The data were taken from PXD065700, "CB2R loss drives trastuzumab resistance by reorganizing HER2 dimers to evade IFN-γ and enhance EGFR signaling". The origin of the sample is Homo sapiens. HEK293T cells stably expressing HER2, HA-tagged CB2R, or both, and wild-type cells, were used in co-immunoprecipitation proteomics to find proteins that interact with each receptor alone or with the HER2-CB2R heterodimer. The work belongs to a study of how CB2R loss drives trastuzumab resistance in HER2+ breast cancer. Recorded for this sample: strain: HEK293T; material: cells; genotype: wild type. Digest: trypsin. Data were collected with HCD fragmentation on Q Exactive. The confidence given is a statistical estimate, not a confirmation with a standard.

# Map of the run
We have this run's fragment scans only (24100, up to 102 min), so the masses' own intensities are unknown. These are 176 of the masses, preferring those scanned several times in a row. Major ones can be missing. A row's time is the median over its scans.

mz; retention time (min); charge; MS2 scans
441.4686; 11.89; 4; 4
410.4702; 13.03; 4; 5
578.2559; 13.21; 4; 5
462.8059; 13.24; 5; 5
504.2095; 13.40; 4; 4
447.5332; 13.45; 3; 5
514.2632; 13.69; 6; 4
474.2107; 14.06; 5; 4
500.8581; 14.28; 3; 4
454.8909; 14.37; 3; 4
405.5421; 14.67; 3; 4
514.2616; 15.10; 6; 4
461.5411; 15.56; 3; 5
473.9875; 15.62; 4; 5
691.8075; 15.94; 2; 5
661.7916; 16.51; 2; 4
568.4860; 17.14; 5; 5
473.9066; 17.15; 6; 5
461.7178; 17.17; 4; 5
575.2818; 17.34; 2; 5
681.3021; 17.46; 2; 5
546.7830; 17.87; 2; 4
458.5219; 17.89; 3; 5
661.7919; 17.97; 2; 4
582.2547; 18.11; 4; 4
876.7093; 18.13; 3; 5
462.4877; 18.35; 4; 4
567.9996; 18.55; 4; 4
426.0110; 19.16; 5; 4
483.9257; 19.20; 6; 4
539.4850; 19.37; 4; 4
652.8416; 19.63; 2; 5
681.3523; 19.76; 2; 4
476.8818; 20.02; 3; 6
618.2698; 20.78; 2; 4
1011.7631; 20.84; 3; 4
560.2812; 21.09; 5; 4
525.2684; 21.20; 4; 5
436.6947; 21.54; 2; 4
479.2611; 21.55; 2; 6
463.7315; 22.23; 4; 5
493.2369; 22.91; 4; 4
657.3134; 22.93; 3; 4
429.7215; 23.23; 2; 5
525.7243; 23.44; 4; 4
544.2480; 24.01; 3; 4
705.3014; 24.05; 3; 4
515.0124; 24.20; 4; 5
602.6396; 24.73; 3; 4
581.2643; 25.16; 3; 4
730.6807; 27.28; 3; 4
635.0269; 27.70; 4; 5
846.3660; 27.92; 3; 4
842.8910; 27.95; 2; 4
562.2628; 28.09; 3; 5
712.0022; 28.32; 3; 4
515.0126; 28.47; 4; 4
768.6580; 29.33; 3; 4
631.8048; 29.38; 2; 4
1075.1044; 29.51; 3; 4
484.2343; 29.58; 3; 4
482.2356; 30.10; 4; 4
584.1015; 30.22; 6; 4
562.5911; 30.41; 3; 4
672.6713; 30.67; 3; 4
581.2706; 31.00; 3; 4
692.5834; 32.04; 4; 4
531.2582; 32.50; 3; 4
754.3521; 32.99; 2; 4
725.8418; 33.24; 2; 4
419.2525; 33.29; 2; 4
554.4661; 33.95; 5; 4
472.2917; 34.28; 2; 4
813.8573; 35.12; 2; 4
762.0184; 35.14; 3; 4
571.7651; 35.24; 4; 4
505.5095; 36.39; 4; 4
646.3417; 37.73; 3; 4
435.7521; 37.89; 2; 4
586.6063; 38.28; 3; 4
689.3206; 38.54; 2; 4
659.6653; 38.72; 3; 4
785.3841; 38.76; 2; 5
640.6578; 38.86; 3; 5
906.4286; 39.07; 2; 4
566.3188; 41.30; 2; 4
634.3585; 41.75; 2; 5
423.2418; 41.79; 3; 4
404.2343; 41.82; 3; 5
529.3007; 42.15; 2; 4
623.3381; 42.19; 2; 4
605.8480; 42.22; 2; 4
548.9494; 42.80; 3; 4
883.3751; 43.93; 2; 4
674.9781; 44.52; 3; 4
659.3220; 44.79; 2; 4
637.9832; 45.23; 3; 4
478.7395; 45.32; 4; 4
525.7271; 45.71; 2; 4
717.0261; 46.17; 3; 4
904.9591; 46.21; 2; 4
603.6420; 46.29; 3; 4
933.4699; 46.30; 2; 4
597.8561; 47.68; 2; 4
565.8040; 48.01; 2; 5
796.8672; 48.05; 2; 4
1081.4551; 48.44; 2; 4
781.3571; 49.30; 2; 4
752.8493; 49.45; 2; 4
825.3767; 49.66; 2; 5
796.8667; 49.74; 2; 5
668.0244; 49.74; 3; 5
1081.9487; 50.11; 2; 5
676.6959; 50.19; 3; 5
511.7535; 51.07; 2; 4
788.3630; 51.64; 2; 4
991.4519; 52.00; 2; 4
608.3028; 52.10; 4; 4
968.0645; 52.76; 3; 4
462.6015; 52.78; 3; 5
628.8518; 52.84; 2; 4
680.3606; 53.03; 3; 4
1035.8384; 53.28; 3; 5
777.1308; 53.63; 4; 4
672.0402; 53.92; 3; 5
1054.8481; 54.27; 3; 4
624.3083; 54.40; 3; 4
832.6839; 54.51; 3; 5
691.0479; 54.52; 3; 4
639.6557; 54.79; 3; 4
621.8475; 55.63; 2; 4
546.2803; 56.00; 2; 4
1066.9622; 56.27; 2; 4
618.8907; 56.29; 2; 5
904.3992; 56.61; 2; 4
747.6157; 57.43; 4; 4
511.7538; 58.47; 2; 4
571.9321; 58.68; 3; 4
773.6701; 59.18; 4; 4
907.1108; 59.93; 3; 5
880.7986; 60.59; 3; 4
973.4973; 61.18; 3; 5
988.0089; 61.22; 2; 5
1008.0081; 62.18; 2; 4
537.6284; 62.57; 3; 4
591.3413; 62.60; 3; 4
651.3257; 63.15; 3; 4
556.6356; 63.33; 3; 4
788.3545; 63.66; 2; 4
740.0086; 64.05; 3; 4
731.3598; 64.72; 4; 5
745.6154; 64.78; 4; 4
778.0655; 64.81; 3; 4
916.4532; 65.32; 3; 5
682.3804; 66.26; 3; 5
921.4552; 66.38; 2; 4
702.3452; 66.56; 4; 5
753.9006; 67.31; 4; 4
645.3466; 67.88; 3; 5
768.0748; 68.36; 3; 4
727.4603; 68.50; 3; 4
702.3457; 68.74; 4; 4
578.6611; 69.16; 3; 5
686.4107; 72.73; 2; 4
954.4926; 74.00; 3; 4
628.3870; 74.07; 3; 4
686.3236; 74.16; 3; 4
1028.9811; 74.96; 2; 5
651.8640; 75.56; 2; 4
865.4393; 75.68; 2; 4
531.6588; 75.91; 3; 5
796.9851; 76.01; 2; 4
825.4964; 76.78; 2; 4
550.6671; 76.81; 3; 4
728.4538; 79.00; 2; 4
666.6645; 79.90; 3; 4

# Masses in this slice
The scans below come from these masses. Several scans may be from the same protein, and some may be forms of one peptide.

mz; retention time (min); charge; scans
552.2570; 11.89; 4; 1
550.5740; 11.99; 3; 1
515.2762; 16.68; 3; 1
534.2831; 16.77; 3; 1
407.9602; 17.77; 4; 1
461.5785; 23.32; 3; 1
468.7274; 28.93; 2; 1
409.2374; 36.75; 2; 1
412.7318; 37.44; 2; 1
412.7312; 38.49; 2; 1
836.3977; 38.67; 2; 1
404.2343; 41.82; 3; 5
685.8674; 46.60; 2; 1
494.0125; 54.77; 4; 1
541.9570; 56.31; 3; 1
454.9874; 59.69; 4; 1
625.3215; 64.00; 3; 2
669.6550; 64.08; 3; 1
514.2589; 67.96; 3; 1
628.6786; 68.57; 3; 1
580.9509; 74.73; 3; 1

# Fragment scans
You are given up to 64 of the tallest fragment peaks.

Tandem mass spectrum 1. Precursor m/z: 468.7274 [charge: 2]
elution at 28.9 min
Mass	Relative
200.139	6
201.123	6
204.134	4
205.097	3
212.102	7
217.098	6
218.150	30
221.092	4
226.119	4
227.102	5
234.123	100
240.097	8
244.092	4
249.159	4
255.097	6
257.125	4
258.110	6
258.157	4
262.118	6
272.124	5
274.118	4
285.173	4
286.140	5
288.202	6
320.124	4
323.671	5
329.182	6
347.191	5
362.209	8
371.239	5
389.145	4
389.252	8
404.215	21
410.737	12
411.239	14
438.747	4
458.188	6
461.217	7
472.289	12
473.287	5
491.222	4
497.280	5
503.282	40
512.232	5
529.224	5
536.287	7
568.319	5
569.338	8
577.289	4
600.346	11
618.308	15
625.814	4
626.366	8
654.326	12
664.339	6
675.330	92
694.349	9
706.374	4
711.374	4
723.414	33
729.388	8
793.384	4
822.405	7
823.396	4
Hits:
  (+57.02)-GFGDVGEAK (prob. 0.75)
Peaks accounted for: 200.139 (y2-H2O), 201.123 (y2-NH3), 205.097 (int FG), 218.150 (y2), 234.123 (a2), 240.097 (int GEA-H2O), 258.110 (int GEA), 262.118 (b2), 272.124 (int GDV), 286.140 (int VGE), 320.124 (int FGD), 329.182 (y3-H2O), 347.191 (y3), 404.215 (y4), 503.282 (y5), 618.308 (y6), 675.330 (y7), 822.405 (y8)

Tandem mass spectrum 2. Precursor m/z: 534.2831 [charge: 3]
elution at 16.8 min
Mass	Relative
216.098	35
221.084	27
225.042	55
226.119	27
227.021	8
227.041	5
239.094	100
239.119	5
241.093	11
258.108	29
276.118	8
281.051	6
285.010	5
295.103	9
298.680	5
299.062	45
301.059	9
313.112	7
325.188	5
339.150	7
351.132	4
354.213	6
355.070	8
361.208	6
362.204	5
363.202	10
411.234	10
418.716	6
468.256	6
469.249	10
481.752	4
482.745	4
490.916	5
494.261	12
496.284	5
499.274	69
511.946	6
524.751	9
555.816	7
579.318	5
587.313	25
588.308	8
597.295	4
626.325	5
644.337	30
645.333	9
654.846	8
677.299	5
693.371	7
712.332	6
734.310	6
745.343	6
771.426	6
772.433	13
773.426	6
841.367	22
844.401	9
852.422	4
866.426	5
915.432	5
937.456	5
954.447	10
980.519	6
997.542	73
Hits:
  SQTSSIPQK(+57.02)PQTNK (prob. 0.30)
Peaks accounted for: 216.098 (b2), 258.108 (int TSS-H2O), 276.118 (int TSS), 362.204 (y3), 411.234 (int PQK(+57.02)), 499.274 (y8++), 555.816 (y9++), 587.313 (y5), 693.371 (y12++), 772.433 (y6), 980.519 (y8-NH3), 997.542 (y8)

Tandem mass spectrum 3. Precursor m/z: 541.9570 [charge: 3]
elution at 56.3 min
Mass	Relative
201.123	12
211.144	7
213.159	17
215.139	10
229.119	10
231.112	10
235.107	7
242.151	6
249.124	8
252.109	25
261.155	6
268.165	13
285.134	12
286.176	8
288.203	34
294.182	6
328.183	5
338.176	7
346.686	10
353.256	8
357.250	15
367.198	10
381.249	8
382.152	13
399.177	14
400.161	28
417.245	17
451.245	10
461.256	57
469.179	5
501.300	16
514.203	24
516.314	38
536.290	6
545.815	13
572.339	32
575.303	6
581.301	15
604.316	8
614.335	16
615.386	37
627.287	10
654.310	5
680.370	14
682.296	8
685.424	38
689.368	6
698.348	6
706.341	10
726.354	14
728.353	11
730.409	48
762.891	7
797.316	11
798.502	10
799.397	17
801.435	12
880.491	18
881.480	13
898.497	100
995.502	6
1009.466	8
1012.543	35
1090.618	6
Hits:
  VIDFHNPADVVEIR (prob. 0.99)
Peaks accounted for: 201.123 (int ID-CO), 213.159 (b2), 229.119 (int ID), 252.109 (int HN), 285.134 (int FH), 288.203 (y2), 328.183 (b3), 399.177 (int FHN), 400.161 (int DFH), 417.245 (y3), 514.203 (int DFHN), 516.314 (y4), 575.303 (y10++), 604.316 (b11++), 615.386 (y5), 706.341 (y12++), 726.354 (b6), 730.409 (y6), 762.891 (y13++), 801.435 (y7), 880.491 (y8-H2O), 881.480 (y8-NH3), 898.497 (y8), 995.502 (y9-NH3), 1009.466 (b9), 1012.543 (y9)

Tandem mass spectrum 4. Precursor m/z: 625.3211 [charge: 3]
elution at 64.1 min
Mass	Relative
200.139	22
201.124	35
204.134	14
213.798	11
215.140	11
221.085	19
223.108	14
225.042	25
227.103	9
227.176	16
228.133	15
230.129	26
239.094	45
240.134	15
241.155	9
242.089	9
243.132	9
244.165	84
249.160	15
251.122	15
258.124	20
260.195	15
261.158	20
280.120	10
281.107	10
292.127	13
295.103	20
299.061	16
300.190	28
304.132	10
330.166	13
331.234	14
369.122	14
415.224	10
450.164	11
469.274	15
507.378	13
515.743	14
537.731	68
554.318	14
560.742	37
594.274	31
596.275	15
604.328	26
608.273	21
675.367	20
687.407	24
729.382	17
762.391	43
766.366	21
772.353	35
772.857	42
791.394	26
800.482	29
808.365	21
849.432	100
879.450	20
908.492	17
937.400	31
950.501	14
Hits:
  H(+57.02)GNLEEAEHLLQDAIK (prob. 0.15)
  HGNLE(+57.02)EAEHLLQDAIK (prob. 0.10)
  (+57.02)-HGNLEEAEHLLQDAIK (prob. 0.05)
Positional isomers that this scan does not fully resolve.
Peaks accounted for (best match): 260.195 (y2), 331.234 (y3), 469.274 (y8++), 537.731 (b9++), 594.274 (b10++), 608.273 (b5), 687.407 (y6), 772.353 (b13++), 772.857 (b13++ isotope), 800.482 (y7), 808.365 (b7), 937.400 (b8)

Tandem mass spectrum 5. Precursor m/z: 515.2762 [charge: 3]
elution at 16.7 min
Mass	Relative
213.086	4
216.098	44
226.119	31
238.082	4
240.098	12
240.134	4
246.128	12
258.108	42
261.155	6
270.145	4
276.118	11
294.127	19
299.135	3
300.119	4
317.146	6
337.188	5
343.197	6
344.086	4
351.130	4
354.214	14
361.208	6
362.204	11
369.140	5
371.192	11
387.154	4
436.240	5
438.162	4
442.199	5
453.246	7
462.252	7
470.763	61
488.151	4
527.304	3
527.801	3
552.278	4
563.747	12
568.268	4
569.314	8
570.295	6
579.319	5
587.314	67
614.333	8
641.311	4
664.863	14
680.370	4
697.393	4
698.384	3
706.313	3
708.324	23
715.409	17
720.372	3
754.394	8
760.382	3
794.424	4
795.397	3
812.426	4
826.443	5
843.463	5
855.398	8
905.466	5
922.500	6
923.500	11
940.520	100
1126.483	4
Hits:
  SQTSSIPQKPQTNK (prob. 0.99)
Peaks accounted for: 216.098 (b2), 226.119 (int PQ), 258.108 (int TSS-H2O), 261.155 (y2), 276.118 (int TSS), 299.135 (b3-H2O), 300.119 (b3-NH3), 317.146 (b3), 354.214 (int PQK), 362.204 (y3), 387.154 (b4-NH3), 462.252 (y8-NH3++), 470.763 (y8++), 527.304 (y9++), 527.801 (y9++ isotope), 587.314 (y5), 614.333 (y11++), 664.863 (y12++), 680.370 (int PQKPQT), 697.393 (y6-H2O), 698.384 (y6-NH3), 715.409 (y6), 720.372 (y13-NH3++), 826.443 (y7-NH3), 843.463 (y7), 922.500 (y8-H2O), 923.500 (y8-NH3), 940.520 (y8)

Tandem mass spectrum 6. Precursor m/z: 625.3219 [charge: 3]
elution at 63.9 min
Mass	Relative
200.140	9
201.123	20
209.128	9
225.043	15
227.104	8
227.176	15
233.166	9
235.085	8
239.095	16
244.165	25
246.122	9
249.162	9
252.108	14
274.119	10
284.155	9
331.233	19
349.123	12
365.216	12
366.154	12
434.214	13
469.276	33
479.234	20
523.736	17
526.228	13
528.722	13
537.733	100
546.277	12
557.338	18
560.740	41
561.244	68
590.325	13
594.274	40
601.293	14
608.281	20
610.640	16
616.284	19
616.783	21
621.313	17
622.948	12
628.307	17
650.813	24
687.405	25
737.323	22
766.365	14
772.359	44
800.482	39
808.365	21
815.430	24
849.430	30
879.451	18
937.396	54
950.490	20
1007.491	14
Hits:
  H(+57.02)GNLEEAEHLLQDAIK (prob. 0.50)
  (+57.02)-HGNLEEAEHLLQDAIK (prob. 0.20)
Positional isomers that this scan does not fully resolve.
Peaks accounted for (best match): 227.176 (int LL), 252.108 (b2), 331.233 (y3), 349.123 (b3-NH3), 366.154 (b3), 469.276 (y8++), 479.234 (b4), 528.722 (b9-H2O++), 537.733 (b9++), 594.274 (b10++), 608.281 (b5), 650.813 (b11++), 687.405 (y6), 737.323 (b6), 772.359 (b13++), 800.482 (y7), 808.365 (b7), 937.396 (b8)

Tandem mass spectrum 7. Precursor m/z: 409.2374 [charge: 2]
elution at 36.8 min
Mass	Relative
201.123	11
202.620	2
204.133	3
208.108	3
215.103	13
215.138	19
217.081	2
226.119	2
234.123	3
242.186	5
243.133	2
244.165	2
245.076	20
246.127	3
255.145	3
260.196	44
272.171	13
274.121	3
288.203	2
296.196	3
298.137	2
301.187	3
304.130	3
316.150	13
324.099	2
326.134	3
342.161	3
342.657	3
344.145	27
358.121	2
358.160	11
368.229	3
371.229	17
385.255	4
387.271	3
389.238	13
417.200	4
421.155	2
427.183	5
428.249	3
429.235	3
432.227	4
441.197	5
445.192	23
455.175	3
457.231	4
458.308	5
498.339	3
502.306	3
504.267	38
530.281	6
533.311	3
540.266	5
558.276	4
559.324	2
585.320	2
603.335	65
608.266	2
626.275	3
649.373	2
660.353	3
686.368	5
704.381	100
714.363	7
Hits:
  ITVDELK (prob. 0.98)
Peaks accounted for: 201.123 (int TV), 215.103 (int VD), 215.138 (b2), 217.081 (int DE-CO), 242.186 (y2-H2O), 243.133 (int EL), 245.076 (int DE), 260.196 (y2), 296.196 (b3-H2O), 298.137 (int TVD-H2O), 316.150 (int TVD), 326.134 (int VDE-H2O), 344.145 (int VDE), 358.160 (int DEL), 371.229 (y3-H2O), 389.238 (y3), 429.235 (b4), 445.192 (int TVDE), 457.231 (int VDEL), 504.267 (y4), 530.281 (a5), 540.266 (b5-H2O), 558.276 (b5), 585.320 (y5-H2O), 603.335 (y5), 686.368 (y6-H2O), 704.381 (y6)

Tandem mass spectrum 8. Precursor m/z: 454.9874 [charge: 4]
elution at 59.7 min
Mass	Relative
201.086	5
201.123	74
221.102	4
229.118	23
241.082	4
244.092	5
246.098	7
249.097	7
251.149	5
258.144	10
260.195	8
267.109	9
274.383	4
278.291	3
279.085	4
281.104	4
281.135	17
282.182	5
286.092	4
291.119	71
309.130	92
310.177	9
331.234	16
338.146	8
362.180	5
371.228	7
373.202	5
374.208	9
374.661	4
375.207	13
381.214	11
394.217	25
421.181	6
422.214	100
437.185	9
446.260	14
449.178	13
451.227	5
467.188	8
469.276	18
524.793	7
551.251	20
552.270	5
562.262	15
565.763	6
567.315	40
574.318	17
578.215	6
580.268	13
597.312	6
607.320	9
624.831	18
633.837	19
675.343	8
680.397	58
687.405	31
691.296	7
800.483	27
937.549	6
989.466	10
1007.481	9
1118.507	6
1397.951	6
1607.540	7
Hits:
  HGNLEEAEHLLQDAIK (prob. 0.99)
Peaks accounted for: 201.086 (int EA), 244.092 (int QD), 249.097 (int EH-H2O), 251.149 (int HL), 260.195 (y2), 267.109 (int EH), 281.135 (a3), 291.119 (b3-H2O), 309.130 (b3), 331.234 (y3), 338.146 (int AEH), 394.217 (a4), 422.214 (b4), 446.260 (y4), 451.227 (int AEHL), 467.188 (int EAEH), 469.276 (y8++), 524.793 (y9-H2O++), 551.251 (b5), 565.763 (b10++), 574.318 (y5), 624.831 (y11-H2O++), 633.837 (y11++), 687.405 (y6), 800.483 (y7), 937.549 (y8)

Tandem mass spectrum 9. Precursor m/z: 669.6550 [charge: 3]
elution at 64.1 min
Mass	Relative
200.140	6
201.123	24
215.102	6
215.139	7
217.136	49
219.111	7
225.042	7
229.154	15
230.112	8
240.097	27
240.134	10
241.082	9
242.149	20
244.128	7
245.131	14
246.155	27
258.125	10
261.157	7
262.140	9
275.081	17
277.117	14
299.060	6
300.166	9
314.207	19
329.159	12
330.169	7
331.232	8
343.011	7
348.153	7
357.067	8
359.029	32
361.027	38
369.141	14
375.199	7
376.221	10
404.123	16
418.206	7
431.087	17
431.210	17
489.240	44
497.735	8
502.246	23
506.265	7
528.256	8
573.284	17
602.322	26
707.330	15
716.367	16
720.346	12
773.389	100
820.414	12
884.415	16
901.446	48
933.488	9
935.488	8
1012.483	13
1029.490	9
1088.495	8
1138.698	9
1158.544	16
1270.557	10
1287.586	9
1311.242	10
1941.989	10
Hits:
  MLWAAFEEQQGNINEAR (prob. 0.99)
Peaks accounted for: 217.136 (a2), 219.111 (int AF), 245.131 (b2), 246.155 (y2), 258.125 (int WA), 277.117 (int FE), 329.159 (int WAA), 348.153 (int AFE), 375.199 (y3), 431.210 (b3), 489.240 (y4), 502.246 (b4), 573.284 (b5), 602.322 (y5), 716.367 (y6), 720.346 (b6), 773.389 (y7), 884.415 (y8-NH3), 901.446 (y8), 1012.483 (y9-NH3), 1158.544 (y10), 1270.557 (y11-NH3), 1287.586 (y11)

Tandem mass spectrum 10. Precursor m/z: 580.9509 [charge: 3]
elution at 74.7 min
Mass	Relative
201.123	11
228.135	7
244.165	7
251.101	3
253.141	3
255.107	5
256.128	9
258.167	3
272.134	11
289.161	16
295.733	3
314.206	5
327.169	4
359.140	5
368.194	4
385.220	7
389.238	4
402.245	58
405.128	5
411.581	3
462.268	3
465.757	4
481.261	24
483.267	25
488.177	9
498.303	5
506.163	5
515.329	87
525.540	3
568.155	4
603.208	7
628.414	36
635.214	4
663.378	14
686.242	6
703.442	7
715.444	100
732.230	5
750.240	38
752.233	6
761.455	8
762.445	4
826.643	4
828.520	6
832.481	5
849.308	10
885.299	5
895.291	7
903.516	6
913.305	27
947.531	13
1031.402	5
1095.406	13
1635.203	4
Hits:
  M(+15.99)PC(+57.02)TEDYLSLILNR (prob. 0.99)
Peaks accounted for: 201.123 (int LS), 228.135 (int LN), 258.167 (y4++), 272.134 (y2-NH3), 289.161 (y2), 314.206 (int LSL), 359.140 (int PC(+57.02)T), 385.220 (y3-NH3), 402.245 (y3), 405.128 (b3), 488.177 (int PC(+57.02)TE), 498.303 (y4-NH3), 515.329 (y4), 603.208 (int PC(+57.02)TED), 628.414 (y5), 635.214 (b5), 686.242 (b6-CH4SO), 715.444 (y6), 732.230 (b6-H2O), 750.240 (b6), 828.520 (y7), 849.308 (b7-CH4SO), 895.291 (b7-H2O), 913.305 (b7), 1095.406 (b9-H2O)

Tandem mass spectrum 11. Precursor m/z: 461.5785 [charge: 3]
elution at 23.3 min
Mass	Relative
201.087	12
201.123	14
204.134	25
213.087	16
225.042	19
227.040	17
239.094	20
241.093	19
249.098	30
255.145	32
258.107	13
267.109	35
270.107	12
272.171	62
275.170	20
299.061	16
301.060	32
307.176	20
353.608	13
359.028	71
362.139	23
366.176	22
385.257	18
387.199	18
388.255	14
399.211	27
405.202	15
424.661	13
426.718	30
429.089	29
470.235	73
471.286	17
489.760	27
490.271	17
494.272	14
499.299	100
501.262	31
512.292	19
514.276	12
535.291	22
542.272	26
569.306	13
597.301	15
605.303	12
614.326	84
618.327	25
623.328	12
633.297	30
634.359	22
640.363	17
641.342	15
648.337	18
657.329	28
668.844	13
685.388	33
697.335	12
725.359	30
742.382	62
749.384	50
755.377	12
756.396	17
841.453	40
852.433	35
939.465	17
Hits:
  FKEHVQN(+0.98)NLPR (prob. 0.95)
Peaks accounted for: 255.145 (y2-NH3), 272.171 (y2), 366.176 (int EHV), 385.257 (y3), 387.199 (b3-H2O), 489.760 (y8++), 494.272 (int KEHV), 499.299 (y4), 514.276 (a4), 542.272 (b4), 597.301 (y5-NH3), 614.326 (y5), 618.327 (y10++), 623.328 (b5-H2O), 641.342 (b5), 725.359 (y6-NH3), 742.382 (y6), 841.453 (y7)

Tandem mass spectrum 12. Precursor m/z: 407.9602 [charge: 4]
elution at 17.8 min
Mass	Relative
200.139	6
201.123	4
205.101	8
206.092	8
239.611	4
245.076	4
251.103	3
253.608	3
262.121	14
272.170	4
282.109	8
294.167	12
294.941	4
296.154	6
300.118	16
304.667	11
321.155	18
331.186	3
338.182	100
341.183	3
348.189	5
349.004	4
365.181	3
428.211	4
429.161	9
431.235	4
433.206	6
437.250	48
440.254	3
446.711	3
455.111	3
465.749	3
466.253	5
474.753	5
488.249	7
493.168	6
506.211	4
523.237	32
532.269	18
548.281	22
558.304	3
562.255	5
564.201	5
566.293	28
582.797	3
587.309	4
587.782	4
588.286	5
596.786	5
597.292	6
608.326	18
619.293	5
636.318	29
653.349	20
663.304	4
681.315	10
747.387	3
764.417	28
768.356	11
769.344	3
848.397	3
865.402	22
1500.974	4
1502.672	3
Hits:
  RHDNIKPSDEVYR (prob. 0.99)
Peaks accounted for: 205.101 (b3++), 245.076 (int DE), 253.608 (b4-NH3++), 262.121 (b4++), 282.109 (int PSD-H2O), 294.167 (b2), 300.118 (int PSD), 321.155 (y2-NH3), 338.182 (y2), 428.211 (int KPSD), 429.161 (int PSDE), 431.235 (b7++), 433.206 (y7++), 437.250 (y3), 465.749 (b8-H2O++), 474.753 (b8++), 488.249 (y8-H2O++), 506.211 (b4-NH3), 523.237 (b4), 532.269 (b9++), 548.281 (y4-H2O), 566.293 (y4), 587.782 (b10-H2O++), 588.286 (b10-H2O++ isotope), 596.786 (b10++), 597.292 (b10++ isotope), 608.326 (a5), 619.293 (b5-NH3), 636.318 (b5), 663.304 (y5-H2O), 681.315 (y5), 747.387 (b6-NH3), 764.417 (b6), 768.356 (y6), 865.402 (y7)

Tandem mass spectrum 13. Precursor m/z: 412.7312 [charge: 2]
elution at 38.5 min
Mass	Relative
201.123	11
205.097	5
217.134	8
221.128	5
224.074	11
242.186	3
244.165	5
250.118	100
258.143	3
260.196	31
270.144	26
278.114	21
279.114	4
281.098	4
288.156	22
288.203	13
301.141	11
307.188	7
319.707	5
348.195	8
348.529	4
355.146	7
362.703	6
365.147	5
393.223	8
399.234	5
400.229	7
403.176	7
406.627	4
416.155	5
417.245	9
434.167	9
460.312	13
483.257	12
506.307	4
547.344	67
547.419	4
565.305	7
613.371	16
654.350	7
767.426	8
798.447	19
Hits:
  YNSSLIK (prob. 0.70)
Peaks accounted for: 201.123 (int SL), 242.186 (y2-H2O), 250.118 (a2), 260.196 (y2), 270.144 (int SSL-H2O), 278.114 (b2), 288.156 (int SSL), 365.147 (b3), 434.167 (b4-H2O), 460.312 (y4), 547.344 (y5)

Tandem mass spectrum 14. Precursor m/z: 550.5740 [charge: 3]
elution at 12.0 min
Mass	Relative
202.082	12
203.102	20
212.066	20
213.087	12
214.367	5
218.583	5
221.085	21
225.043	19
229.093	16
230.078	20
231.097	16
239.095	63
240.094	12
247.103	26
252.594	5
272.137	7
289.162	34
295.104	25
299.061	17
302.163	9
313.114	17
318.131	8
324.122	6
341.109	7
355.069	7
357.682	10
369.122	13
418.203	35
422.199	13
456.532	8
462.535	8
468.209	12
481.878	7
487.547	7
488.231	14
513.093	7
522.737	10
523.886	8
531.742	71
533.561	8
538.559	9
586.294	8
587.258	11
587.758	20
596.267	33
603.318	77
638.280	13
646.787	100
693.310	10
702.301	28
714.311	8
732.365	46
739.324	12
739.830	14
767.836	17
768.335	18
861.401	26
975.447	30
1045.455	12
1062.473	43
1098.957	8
Hits:
  DGGQTESNEEGKENR (prob. 0.99)
Peaks accounted for: 202.082 (a3), 203.102 (int TE-CO), 212.066 (b3-H2O), 213.087 (int TE-H2O), 230.078 (b3), 231.097 (int TE), 272.137 (y2-NH3), 289.162 (y2), 302.163 (y5++), 318.131 (int TES), 341.109 (b4-NH3), 357.682 (y6-H2O++), 418.203 (y3), 422.199 (y7-H2O++), 488.231 (y8++), 522.737 (y9-H2O++), 531.742 (y9++), 586.294 (y5-NH3), 587.258 (y10-H2O++), 587.758 (y10-NH3++), 596.267 (y10++), 603.318 (y5), 638.280 (y11-NH3++), 646.787 (y11++), 702.301 (y12-NH3++), 732.365 (y6), 739.324 (y13++), 739.830 (y13++ isotope), 767.836 (y14++), 768.335 (y14++ isotope), 861.401 (y7), 975.447 (y8), 1045.455 (y9-NH3), 1062.473 (y9)

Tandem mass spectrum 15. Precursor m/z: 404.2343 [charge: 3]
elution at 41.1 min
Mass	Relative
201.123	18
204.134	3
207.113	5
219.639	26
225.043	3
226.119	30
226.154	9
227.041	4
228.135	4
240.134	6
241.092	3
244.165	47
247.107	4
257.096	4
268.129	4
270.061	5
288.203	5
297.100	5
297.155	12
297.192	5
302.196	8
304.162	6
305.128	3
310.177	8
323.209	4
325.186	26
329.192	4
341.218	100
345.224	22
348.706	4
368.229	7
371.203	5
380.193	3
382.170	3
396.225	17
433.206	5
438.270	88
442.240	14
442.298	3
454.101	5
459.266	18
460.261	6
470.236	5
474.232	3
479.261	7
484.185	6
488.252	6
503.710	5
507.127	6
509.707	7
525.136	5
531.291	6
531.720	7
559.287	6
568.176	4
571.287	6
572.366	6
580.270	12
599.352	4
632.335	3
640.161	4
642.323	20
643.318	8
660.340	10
Hits:
  APQVYTIPPPK (prob. 0.99)
Peaks accounted for: 219.639 (y4++), 226.119 (int PQ), 226.154 (y2-H2O), 228.135 (int QV), 244.165 (y2), 297.155 (b3), 323.209 (y3-H2O), 325.186 (int PQV), 341.218 (y3), 368.229 (a4), 396.225 (b4), 438.270 (y4), 488.252 (int PQVY), 531.291 (a5), 559.287 (b5), 632.335 (a6), 642.323 (b6-H2O), 660.340 (b6)

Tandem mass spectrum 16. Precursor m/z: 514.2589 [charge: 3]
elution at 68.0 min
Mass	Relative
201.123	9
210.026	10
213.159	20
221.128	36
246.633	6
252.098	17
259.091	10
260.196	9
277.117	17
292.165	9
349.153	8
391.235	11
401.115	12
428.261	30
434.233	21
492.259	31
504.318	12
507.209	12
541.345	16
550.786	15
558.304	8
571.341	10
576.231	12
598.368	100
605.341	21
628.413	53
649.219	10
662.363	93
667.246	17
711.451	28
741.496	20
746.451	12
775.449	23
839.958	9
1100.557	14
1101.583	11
Hits:
  TFEEC(+57.02)VLGLAM(+15.99)VR (prob. 0.99)
Peaks accounted for: 221.128 (a2), 246.633 (y4++), 428.261 (y4-CH4SO), 492.259 (y4), 507.209 (b4), 541.345 (y5-CH4SO), 598.368 (y6-CH4SO), 605.341 (y5), 662.363 (y6), 711.451 (y7-CH4SO), 775.449 (y7)

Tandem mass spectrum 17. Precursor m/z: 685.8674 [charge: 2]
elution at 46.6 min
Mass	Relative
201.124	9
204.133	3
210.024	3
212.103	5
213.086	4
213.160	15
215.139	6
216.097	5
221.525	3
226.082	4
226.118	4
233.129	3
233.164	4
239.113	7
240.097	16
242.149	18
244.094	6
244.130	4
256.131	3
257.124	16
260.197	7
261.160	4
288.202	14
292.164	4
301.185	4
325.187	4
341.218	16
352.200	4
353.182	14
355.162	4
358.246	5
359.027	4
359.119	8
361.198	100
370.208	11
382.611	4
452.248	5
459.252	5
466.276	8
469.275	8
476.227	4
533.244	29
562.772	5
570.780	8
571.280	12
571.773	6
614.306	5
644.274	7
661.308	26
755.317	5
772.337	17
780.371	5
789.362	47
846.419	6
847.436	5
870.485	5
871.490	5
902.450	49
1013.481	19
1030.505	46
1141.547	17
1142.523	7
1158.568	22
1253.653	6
Hits:
  VLQQLQQGDWR (prob. 0.99)
Peaks accounted for: 213.160 (b2), 242.149 (int LQ), 257.124 (int QQ), 341.218 (b3), 361.198 (y2), 370.208 (int LQQ), 452.248 (b4-NH3), 469.275 (b4), 476.227 (y3), 533.244 (y4), 570.780 (y9-H2O++), 571.280 (y9-NH3++), 644.274 (y5-NH3), 661.308 (y5), 772.337 (y6-NH3), 789.362 (y6), 902.450 (y7), 1013.481 (y8-NH3), 1030.505 (y8), 1141.547 (y9-NH3), 1158.568 (y9), 1253.653 (y10-H2O)

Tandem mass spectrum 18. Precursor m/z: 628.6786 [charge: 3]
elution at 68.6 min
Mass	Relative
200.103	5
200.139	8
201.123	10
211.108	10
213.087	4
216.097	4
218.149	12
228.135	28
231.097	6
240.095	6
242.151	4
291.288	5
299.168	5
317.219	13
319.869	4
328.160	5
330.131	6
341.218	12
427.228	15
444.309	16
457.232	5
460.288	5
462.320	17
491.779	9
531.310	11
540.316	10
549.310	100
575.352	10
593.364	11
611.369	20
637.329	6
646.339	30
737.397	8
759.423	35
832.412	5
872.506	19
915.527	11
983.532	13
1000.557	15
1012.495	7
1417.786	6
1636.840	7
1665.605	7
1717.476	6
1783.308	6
Hits:
  VQAQLNTEQLLDDVVAK (prob. 0.99)
Peaks accounted for: 200.103 (int QA), 200.139 (a2), 201.123 (y2-NH3), 211.108 (b2-NH3), 213.087 (int TE-H2O), 216.097 (int NT), 218.149 (y2), 228.135 (b2), 231.097 (int TE), 242.151 (int QL), 299.168 (b3), 317.219 (y3), 328.160 (int QAQ), 330.131 (int DDV), 427.228 (b4), 491.779 (y9-H2O++), 531.310 (y5), 540.316 (b5), 637.329 (b6-NH3), 646.339 (y6), 737.397 (b7-H2O), 759.423 (y7), 872.506 (y8), 983.532 (y9-NH3), 1000.557 (y9), 1012.495 (b9)

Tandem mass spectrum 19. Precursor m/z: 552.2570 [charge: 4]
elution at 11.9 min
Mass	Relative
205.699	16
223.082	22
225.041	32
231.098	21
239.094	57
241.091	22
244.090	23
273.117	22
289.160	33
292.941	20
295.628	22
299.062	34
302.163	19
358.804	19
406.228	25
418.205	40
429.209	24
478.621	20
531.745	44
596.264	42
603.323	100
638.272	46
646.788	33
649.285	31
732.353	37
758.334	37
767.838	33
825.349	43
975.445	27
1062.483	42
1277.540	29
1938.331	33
Compared with scan 14, the neutral mass is about 556.30 Da heavier. Recurring here: that scan's y5++, y6, y8, y9, y9++, y10++, y11++ and y14++.
Hits:
  GVSGQKDGGQTESNEEGKENR (prob. 0.99)
Peaks accounted for: 231.098 (int TE), 244.090 (int NE), 273.117 (int SGQ), 289.160 (y2), 302.163 (y5++), 418.205 (y3), 429.209 (b5), 531.745 (y9++), 596.264 (y10++), 603.323 (y5), 638.272 (y11-NH3++), 646.788 (y11++), 732.353 (y6), 767.838 (y14++), 825.349 (y15++), 975.445 (y8), 1062.483 (y9)

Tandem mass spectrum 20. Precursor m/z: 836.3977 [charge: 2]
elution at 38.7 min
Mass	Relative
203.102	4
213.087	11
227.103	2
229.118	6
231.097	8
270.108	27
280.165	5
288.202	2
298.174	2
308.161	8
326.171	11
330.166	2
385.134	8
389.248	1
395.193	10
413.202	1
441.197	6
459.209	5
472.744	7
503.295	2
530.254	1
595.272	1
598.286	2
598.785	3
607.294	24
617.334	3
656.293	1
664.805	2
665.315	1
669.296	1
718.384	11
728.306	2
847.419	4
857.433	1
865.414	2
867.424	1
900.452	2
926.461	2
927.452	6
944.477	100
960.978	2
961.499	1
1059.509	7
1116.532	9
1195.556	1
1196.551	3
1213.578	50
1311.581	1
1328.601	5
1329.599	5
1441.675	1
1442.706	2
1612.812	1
Hits:
  ETLDPGDPETNNTIR (prob. 0.99)
Peaks accounted for: 203.102 (a2), 213.087 (b2-H2O), 227.103 (int PE), 229.118 (int LD), 231.097 (b2), 270.108 (int DPG), 288.202 (y2), 326.171 (b3-H2O), 330.166 (int TLD), 385.134 (int DPGD), 389.248 (y3), 441.197 (b4-H2O), 459.209 (b4), 472.744 (y8++), 503.295 (y4), 530.254 (y9++), 595.272 (b6-H2O), 598.286 (y11-H2O++), 598.785 (y11-NH3++), 607.294 (y11++), 617.334 (y5), 656.293 (y12-NH3++), 664.805 (y12++), 718.384 (y6), 728.306 (b7), 847.419 (y7), 926.461 (y8-H2O), 927.452 (y8-NH3), 944.477 (y8), 1059.509 (y9), 1116.532 (y10), 1195.556 (y11-H2O), 1196.551 (y11-NH3), 1213.578 (y11), 1311.581 (y12-NH3), 1328.601 (y12), 1329.599 (y12 isotope), 1441.675 (y13)

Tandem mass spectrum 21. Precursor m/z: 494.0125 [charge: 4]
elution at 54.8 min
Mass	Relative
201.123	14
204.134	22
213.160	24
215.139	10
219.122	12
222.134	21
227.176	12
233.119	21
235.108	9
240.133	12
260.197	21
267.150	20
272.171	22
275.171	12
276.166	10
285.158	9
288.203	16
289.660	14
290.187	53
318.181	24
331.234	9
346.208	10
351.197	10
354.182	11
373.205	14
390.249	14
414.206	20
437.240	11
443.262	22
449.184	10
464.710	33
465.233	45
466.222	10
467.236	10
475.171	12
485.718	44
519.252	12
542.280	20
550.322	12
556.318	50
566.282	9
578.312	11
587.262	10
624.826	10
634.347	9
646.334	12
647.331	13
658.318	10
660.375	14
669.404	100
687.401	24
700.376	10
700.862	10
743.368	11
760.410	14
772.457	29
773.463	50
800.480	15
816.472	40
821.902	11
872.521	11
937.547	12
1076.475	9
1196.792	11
Against scan 8, this peptide measures about 156.10 Da heavier. The peaks in common include scan 8's y2, y3, y6, y7 and y8. Shifted by that mass: scan 8's b3 to 465.233 (b4 here), b4 to 578.312 (b5 here).
Hits:
  RHGNLEEAEHLLQDAIK (prob. 0.99)
Peaks accounted for: 233.119 (b4++), 260.197 (y2), 289.660 (b5++), 331.234 (y3), 354.182 (b6++), 465.233 (b4), 467.236 (b12+++), 550.322 (a5), 556.318 (y5-H2O), 578.312 (b5), 587.262 (b10++), 624.826 (y11-H2O++), 669.404 (y6-H2O), 687.401 (y6), 800.480 (y7), 821.902 (b14++), 937.547 (y8)

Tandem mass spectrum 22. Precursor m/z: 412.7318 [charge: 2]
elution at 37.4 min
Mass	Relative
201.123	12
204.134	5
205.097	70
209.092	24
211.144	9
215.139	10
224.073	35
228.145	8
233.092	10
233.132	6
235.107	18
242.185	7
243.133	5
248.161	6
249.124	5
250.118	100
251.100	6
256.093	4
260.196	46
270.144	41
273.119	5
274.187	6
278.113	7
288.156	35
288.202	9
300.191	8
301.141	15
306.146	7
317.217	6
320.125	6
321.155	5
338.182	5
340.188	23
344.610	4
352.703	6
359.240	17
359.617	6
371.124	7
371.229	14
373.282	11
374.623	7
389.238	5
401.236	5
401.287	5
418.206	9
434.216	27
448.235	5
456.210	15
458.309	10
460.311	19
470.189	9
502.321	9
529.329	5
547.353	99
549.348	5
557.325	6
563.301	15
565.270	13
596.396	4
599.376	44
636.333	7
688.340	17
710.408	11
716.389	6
Hits:
  YNSSLIK (prob. 0.85)
Peaks accounted for: 242.185 (y2-H2O), 250.118 (a2), 260.196 (y2), 270.144 (int SSL-H2O), 278.113 (b2), 288.156 (int SSL), 373.282 (y3), 460.311 (y4), 529.329 (y5-H2O), 547.353 (y5), 565.270 (b5)

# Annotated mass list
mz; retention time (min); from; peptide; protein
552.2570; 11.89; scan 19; GVSGQKDGGQTESNEEGKENR; UBAP2L
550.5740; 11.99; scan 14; DGGQTESNEEGKENR; UBAP2L
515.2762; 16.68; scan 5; SQTSSIPQKPQTNK; UBAP2L
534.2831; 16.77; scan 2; SQTSSIPQK(+57.02)PQTNK (only a guess); UBAP2L, if the peptide is right
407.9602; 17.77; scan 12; RHDNIKPSDEVYR; PRPF39
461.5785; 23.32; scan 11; FKEHVQN(+0.98)NLPR; PRPF39
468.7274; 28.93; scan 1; (+57.02)-GFGDVGEAK (uncertain); UBAP2L, if the peptide is right
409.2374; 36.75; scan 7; ITVDELK; FKBP10 (or a close relative)
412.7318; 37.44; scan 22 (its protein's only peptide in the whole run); YNSSLIK; ZNF17 (or a close relative) (rests on one peptide)
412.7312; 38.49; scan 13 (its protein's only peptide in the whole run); YNSSLIK (uncertain); ZNF17 (or a close relative), if the peptide is right (rests on one peptide)
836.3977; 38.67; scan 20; ETLDPGDPETNNTIR; PRPF39
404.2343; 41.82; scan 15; APQVYTIPPPK; -
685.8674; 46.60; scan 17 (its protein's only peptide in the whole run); VLQQLQQGDWR; BMP2K (rests on one peptide)
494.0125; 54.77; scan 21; RHGNLEEAEHLLQDAIK; PRPF39
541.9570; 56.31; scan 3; VIDFHNPADVVEIR; FKBP10
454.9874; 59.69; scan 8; HGNLEEAEHLLQDAIK; PRPF39
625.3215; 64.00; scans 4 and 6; H(+57.02)GNLEEAEHLLQDAIK (uncertain); PRPF39, if the peptide is right
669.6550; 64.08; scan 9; MLWAAFEEQQGNINEAR; PRPF39
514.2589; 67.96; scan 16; TFEEC(+57.02)VLGLAM(+15.99)VR; PRPF39
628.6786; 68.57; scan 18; VQAQLNTEQLLDDVVAK; FYTTD1
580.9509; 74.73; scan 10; M(+15.99)PC(+57.02)TEDYLSLILNR; ALB of Bos taurus, a contaminant

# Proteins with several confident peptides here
- Scans 3 and 7: 2 peptides of Peptidyl-prolyl cis-trans isomerase FKBP10 (FKBP10, Q96AY3). These scans cover residues 370-383 and 562-568 of its 582 residues. 1 of the peptides could also come from a close relative.
- Scans 5, 14 and 19: 3 peptides of Ubiquitin-associated protein 2-like (UBAP2L, Q14157). These scans cover residues 104-124 and 1063-1076 of its 1087 residues. Scans 1 and 2 may belong here too.
- Scans 8, 9, 11, 12, 16, 20 and 21: 7 peptides of Pre-mRNA-processing factor 39 (PRPF39, Q86UA1). These scans cover residues 141-153, 175-189, 247-257, 425-441, 446-458 and 467-483 of its 669 residues. Scans 4 and 6 may belong here too.